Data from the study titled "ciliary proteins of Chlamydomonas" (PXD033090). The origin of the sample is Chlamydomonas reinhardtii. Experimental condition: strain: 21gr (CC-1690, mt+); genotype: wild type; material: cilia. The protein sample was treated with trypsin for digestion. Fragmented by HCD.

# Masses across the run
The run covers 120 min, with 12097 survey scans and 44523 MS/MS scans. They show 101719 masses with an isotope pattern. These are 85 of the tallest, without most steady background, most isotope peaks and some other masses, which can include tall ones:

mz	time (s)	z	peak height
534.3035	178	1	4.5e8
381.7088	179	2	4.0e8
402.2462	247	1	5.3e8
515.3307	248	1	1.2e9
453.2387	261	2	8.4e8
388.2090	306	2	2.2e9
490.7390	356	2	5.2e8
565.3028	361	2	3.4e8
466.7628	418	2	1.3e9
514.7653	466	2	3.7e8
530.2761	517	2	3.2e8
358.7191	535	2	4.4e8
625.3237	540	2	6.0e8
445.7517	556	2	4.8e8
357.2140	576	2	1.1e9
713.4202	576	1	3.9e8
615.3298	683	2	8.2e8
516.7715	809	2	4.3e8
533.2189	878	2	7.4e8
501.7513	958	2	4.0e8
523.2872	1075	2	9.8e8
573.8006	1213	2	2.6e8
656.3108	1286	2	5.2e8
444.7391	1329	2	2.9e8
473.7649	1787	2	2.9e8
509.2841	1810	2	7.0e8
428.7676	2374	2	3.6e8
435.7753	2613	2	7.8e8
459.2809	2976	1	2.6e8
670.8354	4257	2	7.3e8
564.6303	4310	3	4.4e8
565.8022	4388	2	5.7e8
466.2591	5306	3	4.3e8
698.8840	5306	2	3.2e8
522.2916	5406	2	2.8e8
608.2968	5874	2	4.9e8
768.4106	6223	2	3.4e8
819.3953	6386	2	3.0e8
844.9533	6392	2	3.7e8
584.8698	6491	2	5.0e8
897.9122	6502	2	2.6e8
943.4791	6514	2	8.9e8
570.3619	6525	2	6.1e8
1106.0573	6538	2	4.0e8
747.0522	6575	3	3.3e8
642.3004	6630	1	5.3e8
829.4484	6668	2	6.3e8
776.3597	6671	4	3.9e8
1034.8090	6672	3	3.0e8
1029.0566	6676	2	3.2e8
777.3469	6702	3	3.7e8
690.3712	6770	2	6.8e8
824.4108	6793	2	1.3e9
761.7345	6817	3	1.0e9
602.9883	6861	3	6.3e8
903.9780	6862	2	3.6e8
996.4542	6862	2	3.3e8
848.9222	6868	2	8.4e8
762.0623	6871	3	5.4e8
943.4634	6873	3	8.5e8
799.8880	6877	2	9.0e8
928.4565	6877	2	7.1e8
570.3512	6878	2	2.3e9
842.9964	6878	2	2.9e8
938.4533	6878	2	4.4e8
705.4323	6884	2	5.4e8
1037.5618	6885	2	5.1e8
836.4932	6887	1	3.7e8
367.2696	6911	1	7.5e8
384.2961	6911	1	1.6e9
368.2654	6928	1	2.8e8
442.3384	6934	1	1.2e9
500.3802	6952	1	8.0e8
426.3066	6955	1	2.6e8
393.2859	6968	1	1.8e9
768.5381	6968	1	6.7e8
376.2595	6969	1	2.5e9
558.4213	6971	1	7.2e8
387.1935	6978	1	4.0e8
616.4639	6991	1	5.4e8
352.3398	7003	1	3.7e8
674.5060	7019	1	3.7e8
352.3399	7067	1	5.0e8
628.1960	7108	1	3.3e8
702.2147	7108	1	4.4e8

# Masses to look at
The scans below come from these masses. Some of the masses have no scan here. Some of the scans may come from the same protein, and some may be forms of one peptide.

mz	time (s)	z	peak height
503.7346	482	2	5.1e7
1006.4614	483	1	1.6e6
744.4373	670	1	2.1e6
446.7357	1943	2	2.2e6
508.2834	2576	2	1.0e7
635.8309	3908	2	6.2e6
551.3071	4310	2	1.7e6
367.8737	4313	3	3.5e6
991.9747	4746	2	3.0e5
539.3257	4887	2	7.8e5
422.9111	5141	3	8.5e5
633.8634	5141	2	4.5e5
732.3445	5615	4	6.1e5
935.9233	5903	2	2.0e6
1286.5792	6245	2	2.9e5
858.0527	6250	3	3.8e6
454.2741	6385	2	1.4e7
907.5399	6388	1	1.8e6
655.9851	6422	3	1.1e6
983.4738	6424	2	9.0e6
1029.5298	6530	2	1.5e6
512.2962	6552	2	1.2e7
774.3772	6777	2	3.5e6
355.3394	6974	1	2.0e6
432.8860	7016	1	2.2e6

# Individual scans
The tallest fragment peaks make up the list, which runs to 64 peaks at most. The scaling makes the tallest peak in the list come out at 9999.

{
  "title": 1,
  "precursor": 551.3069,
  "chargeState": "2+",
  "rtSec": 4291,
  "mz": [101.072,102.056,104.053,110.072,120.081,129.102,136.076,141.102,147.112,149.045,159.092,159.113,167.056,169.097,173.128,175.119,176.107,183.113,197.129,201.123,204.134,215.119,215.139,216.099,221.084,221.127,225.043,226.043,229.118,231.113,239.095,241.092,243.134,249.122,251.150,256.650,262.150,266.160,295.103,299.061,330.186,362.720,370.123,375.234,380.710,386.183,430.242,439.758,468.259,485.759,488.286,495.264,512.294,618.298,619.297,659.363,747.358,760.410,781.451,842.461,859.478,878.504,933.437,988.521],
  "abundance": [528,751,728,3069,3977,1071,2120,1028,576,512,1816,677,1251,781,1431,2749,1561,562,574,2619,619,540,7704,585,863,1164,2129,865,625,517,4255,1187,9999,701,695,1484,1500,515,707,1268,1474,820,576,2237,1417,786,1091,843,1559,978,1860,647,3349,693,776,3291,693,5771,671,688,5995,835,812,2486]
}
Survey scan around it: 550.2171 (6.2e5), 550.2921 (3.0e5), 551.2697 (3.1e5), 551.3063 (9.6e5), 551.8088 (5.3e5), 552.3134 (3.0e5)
Ion assignments: 102.06 imm. E; 110.07 imm. H; 120.08 imm. F; 173.13 int VT-28; 175.12 y1; 183.11 int VT-18; 201.12 int VT; 215.14 a2; 221.13 int TF-28; 229.12 int EV; 231.11 int TF-18; 243.13 b2; 249.12 int TF; 251.15 int HL; 256.65 y4^2+; 262.15 y2; 330.19 y5^2+; 375.23 y3; 380.71 y6^2+; 386.18 int TFH; 430.24 y7^2+; 485.76 y8-18^2+; 495.26 y4-17; 512.29 y4; 659.36 y5; 760.41 y6; 859.48 y7; 988.52 y8
Candidate: IEVTFHLSR - 0.99

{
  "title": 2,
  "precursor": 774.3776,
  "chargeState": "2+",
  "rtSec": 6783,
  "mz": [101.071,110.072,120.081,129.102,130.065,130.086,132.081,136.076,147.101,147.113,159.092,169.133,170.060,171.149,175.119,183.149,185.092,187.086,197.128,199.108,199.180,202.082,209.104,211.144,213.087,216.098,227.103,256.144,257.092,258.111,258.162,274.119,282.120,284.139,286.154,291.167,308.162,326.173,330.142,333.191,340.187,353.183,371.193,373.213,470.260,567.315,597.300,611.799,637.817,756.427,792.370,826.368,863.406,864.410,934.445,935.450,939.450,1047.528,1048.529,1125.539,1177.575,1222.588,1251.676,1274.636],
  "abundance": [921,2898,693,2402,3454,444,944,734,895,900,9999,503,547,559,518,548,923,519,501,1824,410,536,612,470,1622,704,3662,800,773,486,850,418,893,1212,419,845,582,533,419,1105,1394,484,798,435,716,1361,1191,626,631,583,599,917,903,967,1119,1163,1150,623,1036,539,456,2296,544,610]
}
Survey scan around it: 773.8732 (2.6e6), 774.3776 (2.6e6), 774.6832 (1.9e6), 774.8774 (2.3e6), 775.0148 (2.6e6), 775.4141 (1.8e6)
Ion assignments: 136.08 imm. Y; 159.09 imm. W; 175.12 y1; 185.09 a2; 213.09 b2; 308.16 b3-18; 326.17 b3; 597.30 y5; 611.80 y10^2+; 826.37 y7; 934.45 b8-17; 935.45 b8-17 iso1; 939.45 y8; 1125.54 y9; 1222.59 y10
Candidate: DPLPWLNDGTTYR - 0.99

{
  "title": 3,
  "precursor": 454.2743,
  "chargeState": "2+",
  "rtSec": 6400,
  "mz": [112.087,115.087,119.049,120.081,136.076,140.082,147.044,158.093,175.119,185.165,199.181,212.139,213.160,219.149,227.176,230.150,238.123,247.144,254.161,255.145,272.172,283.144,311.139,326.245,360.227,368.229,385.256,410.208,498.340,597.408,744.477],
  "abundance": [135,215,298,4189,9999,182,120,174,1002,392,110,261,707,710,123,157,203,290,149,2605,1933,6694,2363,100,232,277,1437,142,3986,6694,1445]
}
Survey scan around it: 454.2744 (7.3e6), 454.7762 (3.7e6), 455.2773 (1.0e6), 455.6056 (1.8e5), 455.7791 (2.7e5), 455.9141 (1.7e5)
Ion assignments: 112.09 imm. R-17; 120.08 imm. F; 136.08 imm. Y; 158.09 y1-17; 175.12 y1; 185.17 int VL-28; 199.18 int LI-28; 213.16 int VL; 219.15 int FV-28; 227.18 int LI; 247.14 int FV; 254.16 y2-18; 255.15 y2-17; 272.17 y2; 283.14 a2; 311.14 b2; 326.25 int VLI; 360.23 int FVL; 368.23 y3-17; 385.26 y3; 410.21 b3; 498.34 y4; 597.41 y5; 744.48 y6
Candidate: YFVLIPR - 0.99

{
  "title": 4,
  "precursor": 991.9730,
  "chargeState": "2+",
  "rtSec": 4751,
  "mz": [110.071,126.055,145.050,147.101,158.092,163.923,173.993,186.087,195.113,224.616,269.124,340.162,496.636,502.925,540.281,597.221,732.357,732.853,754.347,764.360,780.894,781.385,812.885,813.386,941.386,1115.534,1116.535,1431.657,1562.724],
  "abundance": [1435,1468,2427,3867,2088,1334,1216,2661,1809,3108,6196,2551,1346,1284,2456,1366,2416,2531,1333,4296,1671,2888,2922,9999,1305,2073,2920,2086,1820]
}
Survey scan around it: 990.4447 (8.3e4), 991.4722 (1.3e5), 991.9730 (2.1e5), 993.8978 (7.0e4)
Ion assignments: 158.09 a2; 186.09 b2; 269.12 b3-18; 340.16 b4-18; 540.28 y4; 732.36 y13-64^2+; 732.85 y13-64^2+ iso1; 764.36 y13^2+; 812.89 y14^2+; 813.39 y14^2+ iso1; 1115.53 y9; 1116.54 y9 iso1
Candidate: NATAPPPAM[Oxidation]PSIYDTTYR picked at isotope +1 - 0.90

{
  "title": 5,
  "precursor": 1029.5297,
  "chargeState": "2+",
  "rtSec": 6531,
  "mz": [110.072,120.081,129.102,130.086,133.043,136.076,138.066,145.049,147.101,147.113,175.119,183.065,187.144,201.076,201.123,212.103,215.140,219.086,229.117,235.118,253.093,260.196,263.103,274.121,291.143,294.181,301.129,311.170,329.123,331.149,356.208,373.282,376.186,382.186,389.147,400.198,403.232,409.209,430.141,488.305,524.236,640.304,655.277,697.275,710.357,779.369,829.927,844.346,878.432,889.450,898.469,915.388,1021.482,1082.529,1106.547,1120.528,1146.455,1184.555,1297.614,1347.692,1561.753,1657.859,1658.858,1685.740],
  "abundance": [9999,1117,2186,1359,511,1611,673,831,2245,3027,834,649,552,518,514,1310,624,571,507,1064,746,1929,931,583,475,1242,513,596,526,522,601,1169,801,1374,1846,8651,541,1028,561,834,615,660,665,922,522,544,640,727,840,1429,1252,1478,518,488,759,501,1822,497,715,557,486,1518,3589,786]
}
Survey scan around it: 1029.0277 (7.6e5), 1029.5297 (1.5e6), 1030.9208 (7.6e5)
Ion assignments: 110.07 imm. H; 129.10 y1-18; 130.09 y1-17; 133.04 imm. C(cam); 136.08 imm. Y; 147.11 y1; 201.12 int SI; 212.10 int PN; 229.12 int LD; 235.12 int HP; 260.20 y2; 274.12 int IC[Carbamidomethyl]; 301.13 int YH; 311.17 int PNV; 373.28 y3; 382.19 b3-18; 389.15 int C[Carbamidomethyl]LD; 400.20 b3; 488.31 y4; 640.30 b12-17^2+; 710.36 b6; 889.45 y16-17^2+; 1021.48 b9-18; 1347.69 y12; 1657.86 y15; 1658.86 y15 iso1
Candidate: VYHPNVNSQGSIC[Carbamidomethyl]LDILK picked at isotope +1 - 0.65 / VYHPN[Deamidated]VNSQGSIC[Carbamidomethyl]LDILK - 0.15 / VYHPNVN[Deamidated]SQGSIC[Carbamidomethyl]LDILK - 0.05 / other - 0.15

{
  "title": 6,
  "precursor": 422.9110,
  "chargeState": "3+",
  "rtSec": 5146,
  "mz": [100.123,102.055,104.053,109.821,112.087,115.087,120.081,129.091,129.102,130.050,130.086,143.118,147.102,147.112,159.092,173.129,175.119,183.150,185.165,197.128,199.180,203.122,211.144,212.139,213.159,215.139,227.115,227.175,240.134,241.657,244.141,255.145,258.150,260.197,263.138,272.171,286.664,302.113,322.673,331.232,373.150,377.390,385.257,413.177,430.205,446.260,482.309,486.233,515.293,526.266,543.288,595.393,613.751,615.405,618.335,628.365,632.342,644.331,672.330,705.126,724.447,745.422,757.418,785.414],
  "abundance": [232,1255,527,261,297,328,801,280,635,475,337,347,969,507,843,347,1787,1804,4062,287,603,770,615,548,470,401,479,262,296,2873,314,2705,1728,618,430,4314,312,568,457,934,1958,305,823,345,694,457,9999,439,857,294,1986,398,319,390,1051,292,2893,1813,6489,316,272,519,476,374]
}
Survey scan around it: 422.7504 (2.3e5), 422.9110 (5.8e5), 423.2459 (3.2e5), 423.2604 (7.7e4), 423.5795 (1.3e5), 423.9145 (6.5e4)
Ion assignments: 102.06 imm. E; 112.09 imm. R-17; 175.12 y1; 183.15 int LP-28; 211.14 int LP; 227.12 b2-17; 241.66 y4^2+; 244.14 b2; 255.15 y2-17; 272.17 y2; 385.26 y3; 413.18 b4-17; 430.21 b4; 482.31 y4; 515.29 a5; 526.27 b5-17; 543.29 b5; 595.39 y5; 644.33 a6; 672.33 b6; 757.42 a7; 785.41 b7
Candidate: SREGLELPLPR - 0.99
Probably mixed in: VIWDALK (2+, m/z 422.75): 147.11 y1; 213.16 b2; 260.20 y2; 331.23 y3; 446.26 y4; 632.34 y5; 745.42 y6

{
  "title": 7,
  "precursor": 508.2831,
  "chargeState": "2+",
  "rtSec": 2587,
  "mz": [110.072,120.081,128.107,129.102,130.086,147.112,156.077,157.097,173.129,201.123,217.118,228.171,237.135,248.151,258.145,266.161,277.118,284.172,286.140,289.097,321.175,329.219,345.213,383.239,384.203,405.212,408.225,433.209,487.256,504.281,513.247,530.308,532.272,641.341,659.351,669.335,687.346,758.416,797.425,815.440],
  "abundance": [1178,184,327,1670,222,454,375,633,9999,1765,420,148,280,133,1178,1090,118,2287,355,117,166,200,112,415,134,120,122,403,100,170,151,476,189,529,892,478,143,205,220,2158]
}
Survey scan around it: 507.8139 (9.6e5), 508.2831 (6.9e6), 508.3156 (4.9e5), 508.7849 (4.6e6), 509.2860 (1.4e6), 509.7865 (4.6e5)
Ion assignments: 110.07 imm. H; 120.08 imm. F; 129.10 y1-18; 130.09 y1-17; 147.11 y1; 157.10 int GV; 173.13 a2; 201.12 b2; 237.14 int VH; 258.15 b3; 266.16 y2-18; 277.12 int EF; 284.17 y2; 286.14 int GVE; 321.18 y5-18^2+; 383.24 y3; 384.20 int FVH; 408.23 y7^2+; 433.21 int GVEF; 513.25 int EFVH; 530.31 y4; 641.34 y5-18; 659.35 y5; 758.42 y6; 797.43 y7-18; 815.44 y7
Candidate: SLGVEFVHK - 0.99

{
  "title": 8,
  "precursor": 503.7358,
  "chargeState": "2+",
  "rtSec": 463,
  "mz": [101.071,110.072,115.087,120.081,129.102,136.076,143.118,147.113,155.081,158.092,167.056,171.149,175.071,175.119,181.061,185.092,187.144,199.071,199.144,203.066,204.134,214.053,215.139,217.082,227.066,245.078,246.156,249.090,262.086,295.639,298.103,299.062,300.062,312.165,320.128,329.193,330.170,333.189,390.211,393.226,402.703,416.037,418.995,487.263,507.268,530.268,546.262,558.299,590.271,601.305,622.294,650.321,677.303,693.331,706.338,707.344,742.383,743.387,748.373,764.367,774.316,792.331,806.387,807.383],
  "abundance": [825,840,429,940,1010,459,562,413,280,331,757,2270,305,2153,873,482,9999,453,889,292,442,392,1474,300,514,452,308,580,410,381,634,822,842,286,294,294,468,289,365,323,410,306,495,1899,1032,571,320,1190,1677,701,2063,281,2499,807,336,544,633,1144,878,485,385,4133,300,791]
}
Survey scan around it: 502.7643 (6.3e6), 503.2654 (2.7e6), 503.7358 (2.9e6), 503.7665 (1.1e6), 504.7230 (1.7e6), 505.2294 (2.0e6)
Ion assignments: 158.09 y1-17; 175.07 int DS-28; 175.12 y1; 185.09 int SP; 187.14 a2; 203.07 int DS; 215.14 b2; 246.16 y2; 295.64 y5^2+; 330.17 b3; 333.19 y3; 590.27 y5; 677.30 y6; 774.32 y7-18; 792.33 y7
Candidate: TLDSPC[Carbamidomethyl]SAR - 0.99
Probably mixed in: VVTM[Oxidation]APGTGR (2+, m/z 502.76): 199.14 b2; 390.21 y4; 487.26 y5; 558.30 y6; 806.39 y8

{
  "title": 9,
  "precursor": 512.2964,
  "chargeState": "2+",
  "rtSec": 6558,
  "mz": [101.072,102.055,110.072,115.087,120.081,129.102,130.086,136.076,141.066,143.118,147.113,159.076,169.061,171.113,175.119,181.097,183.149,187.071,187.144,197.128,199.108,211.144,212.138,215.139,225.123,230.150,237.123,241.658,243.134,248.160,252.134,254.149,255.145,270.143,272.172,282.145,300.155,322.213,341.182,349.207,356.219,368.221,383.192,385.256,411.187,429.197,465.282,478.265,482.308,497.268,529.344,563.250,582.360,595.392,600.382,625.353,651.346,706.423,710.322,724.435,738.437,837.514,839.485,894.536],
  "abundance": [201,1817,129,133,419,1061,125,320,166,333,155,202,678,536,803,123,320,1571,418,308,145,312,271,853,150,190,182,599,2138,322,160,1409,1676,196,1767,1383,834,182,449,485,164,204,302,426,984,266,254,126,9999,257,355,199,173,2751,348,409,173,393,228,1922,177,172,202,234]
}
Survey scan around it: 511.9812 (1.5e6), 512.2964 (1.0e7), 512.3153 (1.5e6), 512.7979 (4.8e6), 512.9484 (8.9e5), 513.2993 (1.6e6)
Compared with scan 6, the neutral mass is about 243.13 Da lighter. The peaks in common include scan 6's y1, y2, y3, y4, y4^2+ and y5. Shifted by that mass: that scan's b4 to 187.07 (b2 here), b5 to 300.16 (b3 here), b6 to 429.20 (b4 here).
Ion assignments: 102.06 a1; 143.12 int GL-28; 159.08 a2; 169.06 b2-18; 171.11 int GL; 175.12 y1; 183.15 int LP-28; 187.07 b2; 211.14 int LP; 215.14 int LE-28; 225.12 int LE-18; 241.66 y4^2+; 243.13 int LE; 255.15 y2-17; 272.17 y2; 282.15 b3-18; 300.16 b3; 356.22 int LEL; 385.26 y3; 411.19 b4-18; 429.20 b4; 465.28 y4-17; 482.31 y4; 595.39 y5; 706.42 y6-18; 724.44 y6; 837.51 y7; 894.54 y8
Candidate: EGLELPLPR - 0.99

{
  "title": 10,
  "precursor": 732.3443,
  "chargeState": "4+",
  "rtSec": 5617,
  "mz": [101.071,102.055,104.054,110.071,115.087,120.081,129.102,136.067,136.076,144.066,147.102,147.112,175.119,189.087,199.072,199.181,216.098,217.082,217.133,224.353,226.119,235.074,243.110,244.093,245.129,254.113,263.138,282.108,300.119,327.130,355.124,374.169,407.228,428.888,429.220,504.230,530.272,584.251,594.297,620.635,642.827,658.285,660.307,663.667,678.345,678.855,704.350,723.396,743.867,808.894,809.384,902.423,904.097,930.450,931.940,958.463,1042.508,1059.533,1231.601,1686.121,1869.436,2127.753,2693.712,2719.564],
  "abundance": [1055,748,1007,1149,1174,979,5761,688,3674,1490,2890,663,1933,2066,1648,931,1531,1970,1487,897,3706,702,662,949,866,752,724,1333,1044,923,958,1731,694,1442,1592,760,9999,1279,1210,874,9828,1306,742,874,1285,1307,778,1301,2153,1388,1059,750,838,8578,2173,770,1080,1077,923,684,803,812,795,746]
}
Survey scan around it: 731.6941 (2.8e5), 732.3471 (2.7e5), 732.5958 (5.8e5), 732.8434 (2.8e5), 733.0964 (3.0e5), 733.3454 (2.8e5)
Ion assignments: 101.07 imm. Q; 102.06 imm. E; 104.05 imm. M; 120.08 imm. F; 136.08 imm. Y; 175.12 y1; 189.09 a2; 199.07 b2-18; 216.10 int TN; 217.08 b2; 217.13 int PF-28; 226.12 int PQ; 243.11 int NQ; 244.09 int QD; 245.13 int PF; 300.12 b3-18; 374.17 int PFE; 428.89 y12^3+; 429.22 y12^3+ iso1; 530.27 y10^2+; 594.30 y11^2+; 620.64 y17^3+; 642.83 y12^2+; 678.35 y13^2+; 743.87 y14^2+; 904.10 y24^3+; 930.45 y17^2+; 1042.51 y10-17; 1059.53 y10
Candidate: DTTNQDTYKPFEMAPQPGSMTGRPTR - 0.90

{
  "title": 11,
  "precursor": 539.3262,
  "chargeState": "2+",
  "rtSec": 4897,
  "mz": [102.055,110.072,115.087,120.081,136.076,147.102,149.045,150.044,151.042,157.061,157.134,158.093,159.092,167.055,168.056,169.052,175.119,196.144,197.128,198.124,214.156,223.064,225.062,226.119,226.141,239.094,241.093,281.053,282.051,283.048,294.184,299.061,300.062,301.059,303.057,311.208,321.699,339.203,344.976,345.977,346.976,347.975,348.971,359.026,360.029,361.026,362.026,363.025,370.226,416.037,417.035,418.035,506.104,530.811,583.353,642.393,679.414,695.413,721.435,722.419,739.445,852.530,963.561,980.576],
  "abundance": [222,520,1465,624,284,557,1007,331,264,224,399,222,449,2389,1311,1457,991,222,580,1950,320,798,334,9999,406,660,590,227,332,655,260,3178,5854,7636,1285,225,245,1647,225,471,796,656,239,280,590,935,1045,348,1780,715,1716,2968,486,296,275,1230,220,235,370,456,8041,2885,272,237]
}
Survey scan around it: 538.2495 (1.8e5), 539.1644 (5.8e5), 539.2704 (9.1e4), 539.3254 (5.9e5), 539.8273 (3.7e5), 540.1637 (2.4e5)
Ion assignments: 158.09 y1-17; 175.12 y1; 198.12 a2; 226.12 b2; 311.21 a3; 321.70 y6^2+; 339.20 b3; 370.23 y7^2+; 530.81 precursor-17^2+; 642.39 y6; 721.44 y7-18; 722.42 y7-17; 739.45 y7; 852.53 y8; 963.56 y9-17
Candidate: PQLPPLTGVR - 0.99

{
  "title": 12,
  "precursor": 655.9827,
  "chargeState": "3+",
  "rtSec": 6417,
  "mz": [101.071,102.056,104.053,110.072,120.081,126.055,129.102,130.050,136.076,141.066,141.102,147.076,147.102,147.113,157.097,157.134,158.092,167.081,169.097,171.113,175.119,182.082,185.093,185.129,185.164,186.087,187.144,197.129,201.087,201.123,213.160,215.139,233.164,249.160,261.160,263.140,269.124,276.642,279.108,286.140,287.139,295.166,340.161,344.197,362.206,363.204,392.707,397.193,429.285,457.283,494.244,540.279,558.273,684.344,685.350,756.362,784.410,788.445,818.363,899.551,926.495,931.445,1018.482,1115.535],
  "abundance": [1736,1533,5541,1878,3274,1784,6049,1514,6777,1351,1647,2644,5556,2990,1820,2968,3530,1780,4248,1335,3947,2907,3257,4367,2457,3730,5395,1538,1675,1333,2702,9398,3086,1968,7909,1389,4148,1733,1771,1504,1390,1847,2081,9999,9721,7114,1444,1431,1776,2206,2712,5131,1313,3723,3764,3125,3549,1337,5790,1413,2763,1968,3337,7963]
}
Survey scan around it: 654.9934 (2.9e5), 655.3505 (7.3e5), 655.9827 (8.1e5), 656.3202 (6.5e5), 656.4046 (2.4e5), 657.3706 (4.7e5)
Ion assignments: 104.05 imm. M; 136.08 imm. Y; 158.09 a2; 175.12 y1; 186.09 b2; 269.12 b3-18; 287.14 b3; 340.16 b4-18; 363.20 int APPP; 397.19 int PPAM; 494.24 int PPPAM; 540.28 y4; 558.27 y9^2+; 756.36 y13^2+; 818.36 y6; 931.45 y7; 1018.48 y8; 1115.54 y9
Candidate: NATAPPPAMPSIYDTTYR - 0.99

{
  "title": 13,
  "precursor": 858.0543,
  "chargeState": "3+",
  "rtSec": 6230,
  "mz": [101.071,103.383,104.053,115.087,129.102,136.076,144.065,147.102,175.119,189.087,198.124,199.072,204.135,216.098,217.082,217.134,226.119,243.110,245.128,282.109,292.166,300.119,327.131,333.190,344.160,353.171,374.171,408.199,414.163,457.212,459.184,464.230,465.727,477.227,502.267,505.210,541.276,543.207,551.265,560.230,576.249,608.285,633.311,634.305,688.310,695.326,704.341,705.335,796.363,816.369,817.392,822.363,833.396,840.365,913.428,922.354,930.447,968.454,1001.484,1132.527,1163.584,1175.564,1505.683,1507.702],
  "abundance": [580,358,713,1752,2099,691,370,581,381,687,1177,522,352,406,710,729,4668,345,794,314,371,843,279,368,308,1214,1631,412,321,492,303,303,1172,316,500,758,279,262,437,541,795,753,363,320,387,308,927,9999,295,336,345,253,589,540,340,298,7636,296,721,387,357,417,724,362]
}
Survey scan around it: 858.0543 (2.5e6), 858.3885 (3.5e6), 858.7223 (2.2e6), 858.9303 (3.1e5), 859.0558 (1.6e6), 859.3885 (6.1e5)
Against scan 10, this peptide measures about 354.21 Da lighter. Recurring here: scan 10's b2 and y1. Moved by the same mass, divided by the ion's charge: that scan's y10 to 705.34 (y7 here), y10^2+ to 353.17 (y7^2+ here), y12^2+ to 465.73 (y9^2+ here).
Ion assignments: 101.07 imm. Q; 104.05 imm. M; 136.08 imm. Y; 175.12 y1; 189.09 a2; 198.12 int PQ-28; 199.07 b2-18; 216.10 int TN; 217.08 b2; 217.13 int PF-28; 226.12 int PQ; 243.11 int NQ; 245.13 int PF; 292.17 int YK; 300.12 b3-18; 333.19 y3; 344.16 y7-18^2+; 353.17 y7^2+; 374.17 int PFE; 408.20 y8-18^2+; 414.16 b4-18; 457.21 y9-17^2+; 459.18 int TNQD; 464.23 y4; 465.73 y9^2+; 502.27 int KPFE; 505.21 int PFEM; 543.21 b5-17; 551.27 y5; 560.23 b5; 576.25 int PFEMA; 608.29 y6; 688.31 y7-17; 705.34 y7; 816.37 y8-17; 817.39 y15^2+; 833.40 y8; 913.43 y9-17; 922.35 b8-17; 930.45 y9; 1001.48 y10; 1132.53 y11; 1505.68 y14
Candidate: DTTNQDTYKPFEMAPQPGSMTGR - 0.99

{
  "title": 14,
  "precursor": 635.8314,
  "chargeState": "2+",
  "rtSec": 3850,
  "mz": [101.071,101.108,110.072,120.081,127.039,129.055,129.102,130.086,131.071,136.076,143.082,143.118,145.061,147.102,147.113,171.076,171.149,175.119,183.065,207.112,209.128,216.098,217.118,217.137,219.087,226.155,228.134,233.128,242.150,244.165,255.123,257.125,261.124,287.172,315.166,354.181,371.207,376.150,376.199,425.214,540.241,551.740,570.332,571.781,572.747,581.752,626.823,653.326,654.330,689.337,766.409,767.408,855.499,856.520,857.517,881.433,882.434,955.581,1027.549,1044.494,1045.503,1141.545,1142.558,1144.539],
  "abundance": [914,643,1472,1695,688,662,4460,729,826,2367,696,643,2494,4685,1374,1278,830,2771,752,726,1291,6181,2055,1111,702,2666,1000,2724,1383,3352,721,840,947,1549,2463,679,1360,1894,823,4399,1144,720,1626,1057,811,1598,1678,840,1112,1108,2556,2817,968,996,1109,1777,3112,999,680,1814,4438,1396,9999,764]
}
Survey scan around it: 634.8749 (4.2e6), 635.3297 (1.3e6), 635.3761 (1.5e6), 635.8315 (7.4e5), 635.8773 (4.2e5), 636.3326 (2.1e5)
Ion assignments: -
Candidate: no peptide assigned
Seems to contain ions of: KPYDLLDYSR (2+, m/z 635.33): 175.12 y1; 226.16 b2; 425.21 y3; 540.24 y4; 653.33 y5; 766.41 y6; 881.43 y7; 1044.49 y8; 1141.55 y9

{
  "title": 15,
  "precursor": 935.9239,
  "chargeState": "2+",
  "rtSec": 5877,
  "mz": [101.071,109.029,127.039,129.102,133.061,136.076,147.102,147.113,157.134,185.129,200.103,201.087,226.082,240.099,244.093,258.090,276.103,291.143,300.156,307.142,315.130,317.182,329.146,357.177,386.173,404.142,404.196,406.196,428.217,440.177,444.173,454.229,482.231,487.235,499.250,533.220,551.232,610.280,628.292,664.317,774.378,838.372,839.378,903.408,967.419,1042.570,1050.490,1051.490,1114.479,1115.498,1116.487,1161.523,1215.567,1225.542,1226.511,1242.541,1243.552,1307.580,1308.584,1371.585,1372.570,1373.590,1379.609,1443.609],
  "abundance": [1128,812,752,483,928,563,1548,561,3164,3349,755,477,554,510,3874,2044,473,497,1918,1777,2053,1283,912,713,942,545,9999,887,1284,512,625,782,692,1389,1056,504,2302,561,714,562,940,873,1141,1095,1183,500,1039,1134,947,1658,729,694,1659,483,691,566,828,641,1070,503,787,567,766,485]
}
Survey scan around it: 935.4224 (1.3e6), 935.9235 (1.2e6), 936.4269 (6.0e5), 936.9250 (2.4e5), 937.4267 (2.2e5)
Ion assignments: -
Candidate: none found
Seems to contain ions of: ALDQAEQFESSIM[Oxidation]PC[Carbamidomethyl]K (2+, m/z 935.42): 147.11 y1; 185.13 b2; 300.16 b3; 307.14 y2; 404.20 y3; 428.22 b4; 499.25 b5; 551.23 y4; 628.29 b6; 664.32 y5; 967.42 y8; 1242.54 y10; 1371.59 y11

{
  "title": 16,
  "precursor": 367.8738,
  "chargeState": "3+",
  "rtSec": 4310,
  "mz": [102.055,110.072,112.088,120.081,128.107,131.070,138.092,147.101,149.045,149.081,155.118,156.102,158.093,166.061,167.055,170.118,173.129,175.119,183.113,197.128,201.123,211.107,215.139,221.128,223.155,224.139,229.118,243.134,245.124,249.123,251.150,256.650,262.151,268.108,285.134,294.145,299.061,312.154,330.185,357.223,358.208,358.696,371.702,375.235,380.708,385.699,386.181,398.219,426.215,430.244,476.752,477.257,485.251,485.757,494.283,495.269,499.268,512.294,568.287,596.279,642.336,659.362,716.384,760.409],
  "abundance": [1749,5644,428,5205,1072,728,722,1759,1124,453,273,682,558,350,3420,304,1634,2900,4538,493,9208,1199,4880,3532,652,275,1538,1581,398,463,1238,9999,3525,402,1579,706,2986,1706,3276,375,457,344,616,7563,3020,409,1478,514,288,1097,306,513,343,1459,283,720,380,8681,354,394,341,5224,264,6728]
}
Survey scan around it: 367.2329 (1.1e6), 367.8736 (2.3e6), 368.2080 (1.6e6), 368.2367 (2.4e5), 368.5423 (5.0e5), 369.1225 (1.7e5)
Same neutral mass as scan 1, at another charge and at about the same time. Recurring here: that scan's y3, y4, y4^2+, y5, y5^2+, y6, y6^2+ and y7^2+.
Ion assignments: 102.06 imm. E; 110.07 imm. H; 112.09 imm. R-17; 120.08 imm. F; 158.09 y1-17; 173.13 int VT-28; 175.12 y1; 183.11 int VT-18; 201.12 int VT; 211.11 int EV-18; 215.14 a2; 221.13 int TF-28; 223.16 int HL-28; 229.12 int EV; 243.13 b2; 245.12 y2-17; 249.12 int TF; 251.15 int HL; 256.65 y4^2+; 262.15 y2; 285.13 int FH; 330.19 y5^2+; 357.22 y3-18; 358.21 y3-17; 371.70 y6-18^2+; 375.24 y3; 380.71 y6^2+; 386.18 int TFH; 398.22 int FHL; 430.24 y7^2+; 485.25 int VTFH; 485.76 y8-18^2+; 494.28 y4-18; 495.27 y4-17; 499.27 int TFHL; 512.29 y4; 642.34 y5-17; 659.36 y5; 760.41 y6
Candidate: IEVTFHLSR - 0.99

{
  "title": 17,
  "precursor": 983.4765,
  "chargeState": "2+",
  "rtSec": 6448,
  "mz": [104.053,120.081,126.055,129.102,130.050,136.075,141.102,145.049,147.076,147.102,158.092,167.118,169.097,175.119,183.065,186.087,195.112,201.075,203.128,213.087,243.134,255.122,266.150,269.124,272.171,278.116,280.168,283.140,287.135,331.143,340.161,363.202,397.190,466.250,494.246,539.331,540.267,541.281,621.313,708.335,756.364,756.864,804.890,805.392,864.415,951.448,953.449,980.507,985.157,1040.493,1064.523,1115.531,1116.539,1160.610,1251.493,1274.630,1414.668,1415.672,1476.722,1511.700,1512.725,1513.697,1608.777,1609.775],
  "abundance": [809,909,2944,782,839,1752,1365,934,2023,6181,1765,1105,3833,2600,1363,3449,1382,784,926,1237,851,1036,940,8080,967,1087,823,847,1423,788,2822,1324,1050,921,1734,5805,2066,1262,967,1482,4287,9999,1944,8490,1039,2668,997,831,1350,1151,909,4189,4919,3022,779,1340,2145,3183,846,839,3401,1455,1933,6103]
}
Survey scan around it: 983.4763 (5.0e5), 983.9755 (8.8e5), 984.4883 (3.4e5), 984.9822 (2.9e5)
The same neutral mass as scan 12, at another charge. Recurring here: that scan's b2, b3, y1, y9 and y13^2+.
Ion assignments: 104.05 imm. M; 136.08 imm. Y; 158.09 a2; 175.12 y1; 186.09 b2; 266.15 int APP; 269.12 b3-18; 287.14 b3; 340.16 b4-18; 363.20 int APPP; 397.19 int PPAM; 494.25 int PPPAM; 756.36 y13^2+; 804.89 y14^2+; 1115.53 y9; 1116.54 y9 iso1; 1414.67 y12; 1415.67 y12 iso1; 1608.78 y14
Candidate: NATAPPPAMPSIYDTTYR - 0.90

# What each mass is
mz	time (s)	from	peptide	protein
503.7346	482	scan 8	TLDSPC[Carbamidomethyl]SAR	Uncharacterized protein (A8IY81)
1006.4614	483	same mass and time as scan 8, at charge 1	TLDSPC[Carbamidomethyl]SAR	Uncharacterized protein (A8IY81)
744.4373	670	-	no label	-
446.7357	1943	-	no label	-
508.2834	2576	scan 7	SLGVEFVHK	Uncharacterized protein (A8IY81)
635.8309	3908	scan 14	no label	-
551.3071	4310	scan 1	IEVTFHLSR	Uncharacterized protein (A8IY81)
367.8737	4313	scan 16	IEVTFHLSR	Uncharacterized protein (A8IY81)
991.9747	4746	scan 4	NATAPPPAM[Oxidation]PSIYDTTYR picked at isotope +1	Uncharacterized protein (A8IY81)
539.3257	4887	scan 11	PQLPPLTGVR	Uncharacterized protein (A8IY81)
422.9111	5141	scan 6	SREGLELPLPR	Uncharacterized protein (A8IY81)
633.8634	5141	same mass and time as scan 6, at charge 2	SREGLELPLPR	Uncharacterized protein (A8IY81)
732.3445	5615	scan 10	DTTNQDTYKPFEMAPQPGSMTGRPTR	Uncharacterized protein (A8IY81)
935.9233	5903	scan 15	no label	-
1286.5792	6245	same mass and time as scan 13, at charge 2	DTTNQDTYKPFEMAPQPGSMTGR	Uncharacterized protein (A8IY81)
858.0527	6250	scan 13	DTTNQDTYKPFEMAPQPGSMTGR	Uncharacterized protein (A8IY81)
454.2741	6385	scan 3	YFVLIPR	Uncharacterized protein (A8IY81)
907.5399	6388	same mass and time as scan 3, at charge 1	YFVLIPR	Uncharacterized protein (A8IY81)
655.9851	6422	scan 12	NATAPPPAMPSIYDTTYR	Uncharacterized protein (A8IY81)
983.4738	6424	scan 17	NATAPPPAMPSIYDTTYR	Uncharacterized protein (A8IY81)
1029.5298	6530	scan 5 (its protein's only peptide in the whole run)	VYHPNVNSQGSIC[Carbamidomethyl]LDILK picked at isotope +1 (uncertain)	UBC core domain-containing protein (A8JBJ3) (rests on one peptide)
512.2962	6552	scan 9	EGLELPLPR	Uncharacterized protein (A8IY81)
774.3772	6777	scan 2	DPLPWLNDGTTYR	Uncharacterized protein (A8IY81)
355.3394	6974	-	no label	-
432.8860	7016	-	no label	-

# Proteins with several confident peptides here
- Scans 1, 2, 3, 4, 6, 7, 8, 9, 10, 11, 12, 13, 16 and 17: 11 peptides of Uncharacterized protein (CHLRE_12g545850v5, A8IY81). These scans cover residues 136-179, 200-212, 253-273, 275-283, 289-304 and 353-361 of its 391 residues.